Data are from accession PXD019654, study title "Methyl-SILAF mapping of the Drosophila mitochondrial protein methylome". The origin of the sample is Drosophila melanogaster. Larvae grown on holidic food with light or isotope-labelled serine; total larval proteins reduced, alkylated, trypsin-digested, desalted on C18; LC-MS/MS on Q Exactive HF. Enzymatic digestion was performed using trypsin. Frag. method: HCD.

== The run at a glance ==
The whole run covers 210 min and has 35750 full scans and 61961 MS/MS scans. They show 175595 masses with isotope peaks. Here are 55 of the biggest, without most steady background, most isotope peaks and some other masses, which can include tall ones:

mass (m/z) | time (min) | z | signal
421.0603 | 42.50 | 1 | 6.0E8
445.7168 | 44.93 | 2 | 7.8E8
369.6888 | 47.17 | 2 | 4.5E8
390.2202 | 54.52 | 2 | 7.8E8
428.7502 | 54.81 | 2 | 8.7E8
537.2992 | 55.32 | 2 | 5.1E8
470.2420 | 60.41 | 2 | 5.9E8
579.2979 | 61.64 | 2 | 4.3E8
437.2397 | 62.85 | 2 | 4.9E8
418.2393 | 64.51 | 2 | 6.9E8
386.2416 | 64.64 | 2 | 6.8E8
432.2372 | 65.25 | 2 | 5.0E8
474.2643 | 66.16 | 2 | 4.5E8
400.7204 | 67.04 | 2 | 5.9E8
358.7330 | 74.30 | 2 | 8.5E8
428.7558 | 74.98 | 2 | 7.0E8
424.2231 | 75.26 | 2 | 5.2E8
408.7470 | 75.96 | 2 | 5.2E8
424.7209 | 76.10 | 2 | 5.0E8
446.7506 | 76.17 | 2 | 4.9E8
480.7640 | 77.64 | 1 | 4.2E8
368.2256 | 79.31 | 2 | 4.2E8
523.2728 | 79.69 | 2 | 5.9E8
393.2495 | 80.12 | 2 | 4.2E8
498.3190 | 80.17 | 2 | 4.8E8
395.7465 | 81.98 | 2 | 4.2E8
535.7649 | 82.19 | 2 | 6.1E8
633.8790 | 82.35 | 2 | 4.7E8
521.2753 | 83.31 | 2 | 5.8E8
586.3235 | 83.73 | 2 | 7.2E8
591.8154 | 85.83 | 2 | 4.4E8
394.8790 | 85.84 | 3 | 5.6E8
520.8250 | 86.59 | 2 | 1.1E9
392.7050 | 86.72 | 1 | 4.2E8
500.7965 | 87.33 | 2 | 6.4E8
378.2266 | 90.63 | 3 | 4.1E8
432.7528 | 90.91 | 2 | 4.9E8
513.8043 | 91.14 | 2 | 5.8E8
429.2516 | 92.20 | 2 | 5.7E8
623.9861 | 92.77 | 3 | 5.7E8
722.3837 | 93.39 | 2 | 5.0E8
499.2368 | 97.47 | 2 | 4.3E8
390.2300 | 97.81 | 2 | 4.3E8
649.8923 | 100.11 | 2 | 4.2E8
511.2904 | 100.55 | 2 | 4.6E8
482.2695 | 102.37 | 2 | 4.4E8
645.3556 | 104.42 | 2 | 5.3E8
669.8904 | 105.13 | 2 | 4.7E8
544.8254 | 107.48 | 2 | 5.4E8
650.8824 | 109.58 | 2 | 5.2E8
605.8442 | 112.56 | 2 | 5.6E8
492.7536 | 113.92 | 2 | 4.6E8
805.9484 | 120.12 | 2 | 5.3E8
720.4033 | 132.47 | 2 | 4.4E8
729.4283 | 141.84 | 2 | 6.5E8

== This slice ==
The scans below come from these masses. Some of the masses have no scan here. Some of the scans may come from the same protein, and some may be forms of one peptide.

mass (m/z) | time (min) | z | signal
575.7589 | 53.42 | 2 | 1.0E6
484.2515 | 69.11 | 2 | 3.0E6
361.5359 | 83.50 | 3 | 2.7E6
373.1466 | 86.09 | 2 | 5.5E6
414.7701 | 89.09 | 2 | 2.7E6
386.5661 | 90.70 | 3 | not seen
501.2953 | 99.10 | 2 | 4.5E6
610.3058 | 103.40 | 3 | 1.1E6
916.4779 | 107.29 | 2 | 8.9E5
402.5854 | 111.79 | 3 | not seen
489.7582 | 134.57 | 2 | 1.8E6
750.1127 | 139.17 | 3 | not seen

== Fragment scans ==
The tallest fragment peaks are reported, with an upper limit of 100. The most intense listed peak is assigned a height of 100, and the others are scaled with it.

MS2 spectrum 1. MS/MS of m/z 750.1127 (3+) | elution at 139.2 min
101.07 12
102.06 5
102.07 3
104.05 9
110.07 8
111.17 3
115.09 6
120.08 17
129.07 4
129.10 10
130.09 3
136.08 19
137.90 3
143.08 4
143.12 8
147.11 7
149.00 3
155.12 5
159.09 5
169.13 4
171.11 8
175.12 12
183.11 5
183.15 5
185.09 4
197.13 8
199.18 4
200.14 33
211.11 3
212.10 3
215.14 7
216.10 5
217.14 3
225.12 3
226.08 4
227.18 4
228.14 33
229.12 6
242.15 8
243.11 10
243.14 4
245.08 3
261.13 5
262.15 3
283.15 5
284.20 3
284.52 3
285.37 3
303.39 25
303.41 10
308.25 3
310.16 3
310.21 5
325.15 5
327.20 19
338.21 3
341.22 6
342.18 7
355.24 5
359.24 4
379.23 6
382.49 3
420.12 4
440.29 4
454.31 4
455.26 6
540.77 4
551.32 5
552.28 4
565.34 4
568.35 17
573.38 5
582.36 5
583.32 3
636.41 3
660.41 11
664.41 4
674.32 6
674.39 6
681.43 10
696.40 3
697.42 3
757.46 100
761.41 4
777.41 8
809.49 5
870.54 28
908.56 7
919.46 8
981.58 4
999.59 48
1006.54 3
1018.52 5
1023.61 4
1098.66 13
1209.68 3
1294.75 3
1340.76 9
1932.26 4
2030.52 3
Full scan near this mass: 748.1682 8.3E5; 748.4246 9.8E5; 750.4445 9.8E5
Putative peptide: NLVQLLQVNQVEIPSTIALR (0.99)
Protein: MIP04818p (CG14786-RA, C3KGM3)
What each peak is: imm(Q) (101.07), imm(E) (102.06), y(1)+ (175.12), internal PS (185.09), internal TI-H2O (197.13), internal LL-CO (199.18), a(2)+ (200.14), b(2)-NH3+ (211.11), internal TI (215.14), internal EI-H2O (225.12), internal LL (227.18), b(2)+ (228.14), internal VE (229.12), internal QL (242.15), internal NQ (243.11), internal EI (243.14), b(3)+ (327.20), internal LVQ (341.22), internal QVN (342.18), internal QLL (355.24), y(3)+ (359.24), y(7)++ (379.23), internal LVQL (454.31), b(4)+ (455.26), b(5)-NH3+ (551.32), b(5)+ (568.35), y(5)+ (573.38), y(6)+ (660.41), b(6)-NH3+ (664.41), b(6)+ (681.43), y(7)+ (757.46), b(7)+ (809.49), y(8)+ (870.54), b(8)+ (908.56), y(9)-H2O+ (981.58), y(9)+ (999.59), y(10)+ (1098.66), y(11)-NH3+ (1209.68), y(12)+ (1340.76)

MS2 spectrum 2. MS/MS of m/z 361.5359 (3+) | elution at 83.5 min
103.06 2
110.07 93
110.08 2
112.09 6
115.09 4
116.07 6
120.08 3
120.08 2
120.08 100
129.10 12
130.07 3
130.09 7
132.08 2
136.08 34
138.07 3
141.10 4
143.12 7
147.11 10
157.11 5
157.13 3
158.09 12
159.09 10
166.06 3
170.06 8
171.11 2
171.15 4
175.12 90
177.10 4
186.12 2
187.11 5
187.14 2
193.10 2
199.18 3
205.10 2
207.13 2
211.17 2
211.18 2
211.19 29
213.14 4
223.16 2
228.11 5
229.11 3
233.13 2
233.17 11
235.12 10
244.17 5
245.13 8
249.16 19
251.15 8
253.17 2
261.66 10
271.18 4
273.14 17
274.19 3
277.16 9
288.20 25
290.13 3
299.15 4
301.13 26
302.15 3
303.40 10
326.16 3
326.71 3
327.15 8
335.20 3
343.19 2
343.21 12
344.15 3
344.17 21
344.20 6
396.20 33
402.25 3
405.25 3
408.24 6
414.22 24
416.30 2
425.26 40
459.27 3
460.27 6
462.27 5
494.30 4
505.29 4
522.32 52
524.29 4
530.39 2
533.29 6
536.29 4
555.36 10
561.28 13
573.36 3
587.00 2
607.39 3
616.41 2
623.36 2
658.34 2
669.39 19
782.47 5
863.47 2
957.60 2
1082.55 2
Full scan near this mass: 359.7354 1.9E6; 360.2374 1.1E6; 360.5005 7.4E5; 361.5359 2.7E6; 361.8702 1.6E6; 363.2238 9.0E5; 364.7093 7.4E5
Putative peptide: HYLFPHLR (0.99)
Protein: MIP04818p (CG14786-RA, C3KGM3)
What each peak is: imm(H) (110.07), imm(R-NH3) (112.09), imm(F) (120.08), imm(Y) (136.08), y(1)-H2O+ (157.11), y(1)-NH3+ (158.09), y(1)+ (175.12), internal PH-CO (207.13), y(3)++ (213.14), internal HL-CO (223.16), internal PH (235.12), internal YL-CO (249.16), internal HL (251.15), y(4)++ (261.66), y(2)-NH3+ (271.18), a(2)+ (273.14), internal YL (277.16), y(2)+ (288.20), b(2)+ (301.13), y(5)++ (335.20), b(3)-H2O+ (396.20), y(3)-NH3+ (408.24), b(3)+ (414.22), y(3)+ (425.26), y(4)-NH3+ (505.29), y(4)+ (522.32), a(4)+ (533.29), b(4)+ (561.28), b(5)+ (658.34), y(5)+ (669.39), y(6)+ (782.47)

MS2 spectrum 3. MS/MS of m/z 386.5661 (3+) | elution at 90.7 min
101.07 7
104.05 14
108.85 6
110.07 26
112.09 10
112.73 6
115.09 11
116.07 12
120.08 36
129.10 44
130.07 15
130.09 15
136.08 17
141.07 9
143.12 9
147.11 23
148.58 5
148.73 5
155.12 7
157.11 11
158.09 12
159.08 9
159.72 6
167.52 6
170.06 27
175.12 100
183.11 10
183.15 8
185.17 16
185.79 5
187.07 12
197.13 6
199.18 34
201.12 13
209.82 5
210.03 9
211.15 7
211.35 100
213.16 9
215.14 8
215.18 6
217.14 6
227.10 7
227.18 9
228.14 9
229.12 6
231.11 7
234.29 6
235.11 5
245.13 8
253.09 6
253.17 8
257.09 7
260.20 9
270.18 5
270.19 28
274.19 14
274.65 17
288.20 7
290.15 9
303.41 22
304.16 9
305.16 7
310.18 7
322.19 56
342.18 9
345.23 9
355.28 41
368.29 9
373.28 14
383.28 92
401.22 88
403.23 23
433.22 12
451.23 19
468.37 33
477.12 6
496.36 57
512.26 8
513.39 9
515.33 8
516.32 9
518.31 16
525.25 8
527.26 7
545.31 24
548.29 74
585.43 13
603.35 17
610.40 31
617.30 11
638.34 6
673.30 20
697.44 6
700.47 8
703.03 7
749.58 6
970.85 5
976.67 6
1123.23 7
Putative peptide: RLIINPEFR (0.99)
Protein: MIP04818p (CG14786-RA, C3KGM3)
What each peak is: imm(R-NH3) (112.09), imm(F) (120.08), y(1)-H2O+ (157.11), y(1)-NH3+ (158.09), y(1)+ (175.12), b(2)-NH3+ (253.17), b(2)+ (270.19), y(4)++ (274.65), y(2)-NH3+ (305.16), y(2)+ (322.19), b(6)-H2O++ (345.23), a(3)+ (355.28), b(3)+ (383.28), y(3)-H2O+ (433.22), y(3)+ (451.23), a(4)+ (468.37), b(4)+ (496.36), y(4)+ (548.29), b(5)+ (610.40)

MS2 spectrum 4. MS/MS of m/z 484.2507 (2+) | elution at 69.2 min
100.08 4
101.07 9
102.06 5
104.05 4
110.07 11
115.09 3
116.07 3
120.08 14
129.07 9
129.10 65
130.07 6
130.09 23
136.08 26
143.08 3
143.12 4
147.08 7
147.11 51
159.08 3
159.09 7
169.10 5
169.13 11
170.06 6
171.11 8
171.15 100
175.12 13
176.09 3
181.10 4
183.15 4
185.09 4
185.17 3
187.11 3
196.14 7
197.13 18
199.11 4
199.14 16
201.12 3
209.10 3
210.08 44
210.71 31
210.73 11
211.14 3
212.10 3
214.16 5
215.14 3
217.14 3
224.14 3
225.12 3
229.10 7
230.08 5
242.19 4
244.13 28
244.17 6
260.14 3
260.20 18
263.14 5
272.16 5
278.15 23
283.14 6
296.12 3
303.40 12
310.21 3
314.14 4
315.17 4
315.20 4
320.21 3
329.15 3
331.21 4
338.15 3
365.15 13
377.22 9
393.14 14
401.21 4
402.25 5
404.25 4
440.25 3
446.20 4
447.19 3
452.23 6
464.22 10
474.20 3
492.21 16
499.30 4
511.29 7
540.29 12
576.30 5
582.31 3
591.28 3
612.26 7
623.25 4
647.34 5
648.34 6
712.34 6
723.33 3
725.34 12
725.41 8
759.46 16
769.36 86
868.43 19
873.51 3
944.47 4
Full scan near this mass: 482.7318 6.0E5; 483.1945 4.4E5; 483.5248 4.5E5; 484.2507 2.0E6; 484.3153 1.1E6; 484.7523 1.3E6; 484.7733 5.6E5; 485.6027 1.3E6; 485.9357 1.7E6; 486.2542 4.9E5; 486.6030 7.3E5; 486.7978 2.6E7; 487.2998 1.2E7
Putative peptide: VVGGDYVMK (0.99)
Protein: MIP04818p (CG14786-RA, C3KGM3)
What each peak is: imm(M) (104.05), y(1)-H2O+ (129.10), y(1)-NH3+ (130.09), imm(Y) (136.08), y(1)+ (147.11), a(2)+ (171.15), b(2)+ (199.14), internal GGD (230.08), y(2)-H2O+ (260.14), y(2)+ (278.15), internal VGGD (329.15), y(3)+ (377.22), internal GGDY (393.14), y(4)+ (540.29), b(6)+ (591.28), y(6)+ (712.34), y(7)+ (769.36), y(8)+ (868.43)

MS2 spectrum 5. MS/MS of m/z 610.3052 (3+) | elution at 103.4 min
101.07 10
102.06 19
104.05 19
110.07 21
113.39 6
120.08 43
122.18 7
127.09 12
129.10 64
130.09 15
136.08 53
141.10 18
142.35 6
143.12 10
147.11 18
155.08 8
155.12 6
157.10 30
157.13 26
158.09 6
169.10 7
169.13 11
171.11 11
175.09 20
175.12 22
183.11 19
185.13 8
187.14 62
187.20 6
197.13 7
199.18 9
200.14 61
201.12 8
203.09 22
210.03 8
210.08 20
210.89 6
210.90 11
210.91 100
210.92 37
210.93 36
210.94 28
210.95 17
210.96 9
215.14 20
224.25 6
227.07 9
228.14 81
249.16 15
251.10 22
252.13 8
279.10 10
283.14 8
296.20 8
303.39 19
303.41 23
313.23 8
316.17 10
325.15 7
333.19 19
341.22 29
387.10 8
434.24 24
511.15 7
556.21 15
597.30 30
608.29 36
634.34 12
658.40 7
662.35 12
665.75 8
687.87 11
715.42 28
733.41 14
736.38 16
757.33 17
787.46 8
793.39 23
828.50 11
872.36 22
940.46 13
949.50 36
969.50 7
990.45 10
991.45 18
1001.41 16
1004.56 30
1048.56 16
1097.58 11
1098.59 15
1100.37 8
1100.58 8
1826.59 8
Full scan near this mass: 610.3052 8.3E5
Putative peptide: KLLTMAGIEDC(+57.02)YTSAR (0.99)
Protein: Small ribosomal subunit protein uS5 (RpS2, P31009)
What each peak is: imm(E) (102.06), imm(M) (104.05), imm(Y) (136.08), y(1)-NH3+ (158.09), b(3)-H2O++ (169.13), y(1)+ (175.12), y(3)+ (333.19), y(4)+ (434.24), y(5)+ (597.30), b(11)-NH3++ (608.29), b(6)+ (658.40), b(7)+ (715.42), y(6)+ (757.33), b(8)+ (828.50), y(7)+ (872.36), y(8)+ (1001.41)

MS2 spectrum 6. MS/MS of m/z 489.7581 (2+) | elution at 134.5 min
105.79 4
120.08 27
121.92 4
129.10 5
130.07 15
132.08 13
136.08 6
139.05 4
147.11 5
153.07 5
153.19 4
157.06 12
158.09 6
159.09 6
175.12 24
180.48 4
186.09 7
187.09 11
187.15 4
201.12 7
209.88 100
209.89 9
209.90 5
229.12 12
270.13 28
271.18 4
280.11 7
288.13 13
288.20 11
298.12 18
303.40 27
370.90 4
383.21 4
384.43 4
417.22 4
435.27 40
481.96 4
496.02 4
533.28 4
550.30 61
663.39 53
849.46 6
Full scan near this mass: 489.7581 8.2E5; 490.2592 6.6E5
Putative peptide: EWLDFLR (0.99)
Protein: MIP04818p (CG14786-RA, C3KGM3)
What each peak is: imm(F) (120.08), y(1)-NH3+ (158.09), imm(W) (159.09), y(1)+ (175.12), internal LD-CO (201.12), internal LD (229.12), y(2)-NH3+ (271.18), a(2)+ (288.13), y(2)+ (288.20), b(2)-H2O+ (298.12), y(3)+ (435.27), y(4)-NH3+ (533.28), y(4)+ (550.30), y(5)+ (663.39), y(6)+ (849.46)

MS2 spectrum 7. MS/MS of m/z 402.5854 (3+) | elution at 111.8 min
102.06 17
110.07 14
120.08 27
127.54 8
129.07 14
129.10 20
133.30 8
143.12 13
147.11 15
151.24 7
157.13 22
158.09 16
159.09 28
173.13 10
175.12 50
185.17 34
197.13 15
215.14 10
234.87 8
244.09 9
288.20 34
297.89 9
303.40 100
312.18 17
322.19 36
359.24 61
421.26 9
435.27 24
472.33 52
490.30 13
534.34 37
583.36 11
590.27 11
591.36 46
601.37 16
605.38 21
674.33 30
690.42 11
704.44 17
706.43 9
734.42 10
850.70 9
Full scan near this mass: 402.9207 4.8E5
Putative peptide: ALHLVAELALR (0.99)
Protein: MIP04818p (CG14786-RA, C3KGM3)
What each peak is: imm(E) (102.06), imm(H) (110.07), a(2)+ (157.13), y(1)-NH3+ (158.09), y(1)+ (175.12), y(2)+ (288.20), b(3)+ (322.19), y(3)+ (359.24), internal HLVA (421.26), b(4)+ (435.27), y(4)+ (472.33), b(5)+ (534.34), y(5)-H2O+ (583.36), y(5)+ (601.37), b(6)+ (605.38), a(7)+ (706.43), b(7)+ (734.42)

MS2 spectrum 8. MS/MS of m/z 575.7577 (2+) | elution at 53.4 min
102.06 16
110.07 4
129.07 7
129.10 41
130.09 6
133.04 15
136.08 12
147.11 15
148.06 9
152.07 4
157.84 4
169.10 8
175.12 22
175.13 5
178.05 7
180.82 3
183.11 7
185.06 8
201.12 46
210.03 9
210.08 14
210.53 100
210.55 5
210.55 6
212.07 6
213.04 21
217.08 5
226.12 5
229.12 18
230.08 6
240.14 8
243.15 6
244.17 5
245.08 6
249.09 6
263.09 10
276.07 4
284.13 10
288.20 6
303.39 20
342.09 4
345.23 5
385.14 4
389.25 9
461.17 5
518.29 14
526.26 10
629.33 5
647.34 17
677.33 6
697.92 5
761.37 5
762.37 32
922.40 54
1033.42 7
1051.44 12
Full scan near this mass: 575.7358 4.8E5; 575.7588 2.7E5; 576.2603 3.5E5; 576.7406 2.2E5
Putative peptide: VEC(+57.02)DEETLR (0.99)
Protein: MIP04818p (CG14786-RA, C3KGM3)
What each peak is: imm(E) (102.06), imm(C(cam)) (133.04), y(1)+ (175.12), a(2)+ (201.12), b(2)+ (229.12), y(2)+ (288.20), y(3)+ (389.25), y(4)+ (518.29), y(5)-H2O+ (629.33), y(5)+ (647.34), y(6)+ (762.37), y(7)+ (922.40), y(8)-H2O+ (1033.42), y(8)+ (1051.44)

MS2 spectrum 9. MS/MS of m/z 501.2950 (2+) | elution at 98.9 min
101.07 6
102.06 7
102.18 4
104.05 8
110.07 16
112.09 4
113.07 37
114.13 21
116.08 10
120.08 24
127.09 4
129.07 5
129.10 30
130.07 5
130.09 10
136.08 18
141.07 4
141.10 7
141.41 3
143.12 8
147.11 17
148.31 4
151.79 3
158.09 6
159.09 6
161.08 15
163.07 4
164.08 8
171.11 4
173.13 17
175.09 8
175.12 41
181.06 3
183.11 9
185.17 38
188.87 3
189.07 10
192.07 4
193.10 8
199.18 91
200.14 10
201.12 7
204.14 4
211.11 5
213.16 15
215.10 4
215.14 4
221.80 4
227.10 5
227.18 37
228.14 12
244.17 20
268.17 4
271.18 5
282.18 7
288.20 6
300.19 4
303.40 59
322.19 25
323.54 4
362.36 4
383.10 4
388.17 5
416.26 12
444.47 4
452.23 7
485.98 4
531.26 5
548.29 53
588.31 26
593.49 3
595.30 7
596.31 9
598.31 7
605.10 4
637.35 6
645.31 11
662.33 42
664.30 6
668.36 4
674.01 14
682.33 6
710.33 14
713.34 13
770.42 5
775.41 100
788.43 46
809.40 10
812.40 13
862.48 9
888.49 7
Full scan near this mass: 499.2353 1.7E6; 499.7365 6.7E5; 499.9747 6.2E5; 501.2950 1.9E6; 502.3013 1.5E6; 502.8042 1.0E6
Relative to scan 3, this peptide measures about 156.10 Da lighter. Shared peaks include that scan's y(1)+, y(2)+ and y(4)+. Shifted by that mass: that scan's b(3)+ to 227.18 (b(2)+ here).
Putative peptide: LIINPEFR (0.98)
Protein: MIP04818p (CG14786-RA, C3KGM3)
What each peak is: imm(E) (102.06), imm(R-NH3) (112.09), imm(F) (120.08), y(1)-NH3+ (158.09), y(1)+ (175.12), a(2)+ (199.18), b(2)+ (227.18), y(2)+ (322.19), y(4)-NH3+ (531.26), y(4)+ (548.29), y(5)-NH3+ (645.31), y(5)+ (662.33), y(6)+ (775.41), y(7)+ (888.49)

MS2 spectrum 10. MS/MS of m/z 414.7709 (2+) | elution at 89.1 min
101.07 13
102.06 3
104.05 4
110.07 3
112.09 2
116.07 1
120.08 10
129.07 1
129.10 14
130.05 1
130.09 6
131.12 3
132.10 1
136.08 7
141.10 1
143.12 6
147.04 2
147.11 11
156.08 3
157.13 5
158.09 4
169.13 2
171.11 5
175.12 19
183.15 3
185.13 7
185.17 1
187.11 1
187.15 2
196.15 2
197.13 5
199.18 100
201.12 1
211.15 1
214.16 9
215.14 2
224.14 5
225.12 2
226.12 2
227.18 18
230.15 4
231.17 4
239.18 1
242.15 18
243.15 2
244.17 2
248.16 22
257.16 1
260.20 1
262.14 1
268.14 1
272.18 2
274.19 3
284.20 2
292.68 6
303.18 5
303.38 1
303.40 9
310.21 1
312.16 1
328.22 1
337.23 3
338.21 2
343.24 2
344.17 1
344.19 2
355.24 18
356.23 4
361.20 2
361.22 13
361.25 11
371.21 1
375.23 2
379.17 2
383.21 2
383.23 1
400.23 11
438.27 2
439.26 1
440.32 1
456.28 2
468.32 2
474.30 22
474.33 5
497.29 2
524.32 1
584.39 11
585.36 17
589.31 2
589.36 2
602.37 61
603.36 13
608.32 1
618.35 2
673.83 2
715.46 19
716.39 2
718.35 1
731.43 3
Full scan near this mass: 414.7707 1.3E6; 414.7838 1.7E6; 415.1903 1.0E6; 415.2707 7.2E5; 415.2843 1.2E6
Putative peptide: LLQLSVR (0.95)
Protein: MIP04818p (CG14786-RA, C3KGM3)
What each peak is: imm(Q) (101.07), imm(R-NH3) (112.09), y(1)-NH3+ (158.09), y(1)+ (175.12), internal SV (187.11), a(2)+ (199.18), internal LS (201.12), internal LQ-CO (214.16), b(2)+ (227.18), internal LQ (242.15), y(2)-NH3+ (257.16), y(2)+ (274.19), y(5)-H2O++ (292.68), b(3)-H2O+ (337.23), b(3)-NH3+ (338.21), y(3)-NH3+ (344.19), b(3)+ (355.24), y(3)+ (361.22), a(4)+ (440.32), b(4)+ (468.32), y(4)+ (474.30), y(5)+ (602.37)

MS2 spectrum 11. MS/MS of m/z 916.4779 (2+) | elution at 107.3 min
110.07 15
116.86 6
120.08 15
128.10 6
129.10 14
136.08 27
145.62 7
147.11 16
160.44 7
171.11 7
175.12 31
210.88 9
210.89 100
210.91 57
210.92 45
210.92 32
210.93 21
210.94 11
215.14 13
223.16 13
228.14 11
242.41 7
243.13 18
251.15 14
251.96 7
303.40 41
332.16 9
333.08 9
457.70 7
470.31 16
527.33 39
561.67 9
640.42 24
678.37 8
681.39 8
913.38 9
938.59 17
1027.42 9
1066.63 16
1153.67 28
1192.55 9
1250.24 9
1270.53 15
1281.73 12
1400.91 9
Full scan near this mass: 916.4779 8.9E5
Putative peptide: GLGYC(+57.02)QSQNALLGPVVR (0.99)
Protein: MIP04818p (CG14786-RA, C3KGM3)
What each peak is: imm(Y) (136.08), b(2)+ (171.11), y(1)+ (175.12), b(3)+ (228.14), y(4)+ (470.31), y(5)+ (527.33), y(6)+ (640.42), y(9)+ (938.59), y(11)+ (1153.67), b(11)+ (1192.55), y(12)+ (1281.73)

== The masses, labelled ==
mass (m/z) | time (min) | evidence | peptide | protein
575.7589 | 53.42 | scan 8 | VEC(+57.02)DEETLR | MIP04818p (C3KGM3)
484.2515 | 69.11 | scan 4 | VVGGDYVMK | MIP04818p (C3KGM3)
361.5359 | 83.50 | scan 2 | HYLFPHLR | MIP04818p (C3KGM3)
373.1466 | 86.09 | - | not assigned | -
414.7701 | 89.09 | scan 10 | LLQLSVR | MIP04818p (C3KGM3)
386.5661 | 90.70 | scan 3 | RLIINPEFR | MIP04818p (C3KGM3)
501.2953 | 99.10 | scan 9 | LIINPEFR | MIP04818p (C3KGM3)
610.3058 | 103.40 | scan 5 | KLLTMAGIEDC(+57.02)YTSAR | RpS2
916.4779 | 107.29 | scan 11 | GLGYC(+57.02)QSQNALLGPVVR | MIP04818p (C3KGM3)
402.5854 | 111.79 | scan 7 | ALHLVAELALR | MIP04818p (C3KGM3)
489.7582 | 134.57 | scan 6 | EWLDFLR | MIP04818p (C3KGM3)
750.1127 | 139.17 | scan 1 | NLVQLLQVNQVEIPSTIALR | MIP04818p (C3KGM3)

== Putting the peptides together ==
- Scans 1, 2, 3, 4, 6, 7, 8, 9, 10 and 11: 10 peptides of MIP04818p (CG14786-RA, C3KGM3). These scans cover residues 433-443, 496-512, 725-731, 823-831, 862-885, 981-989 and 1069-1088 of its 1092 residues.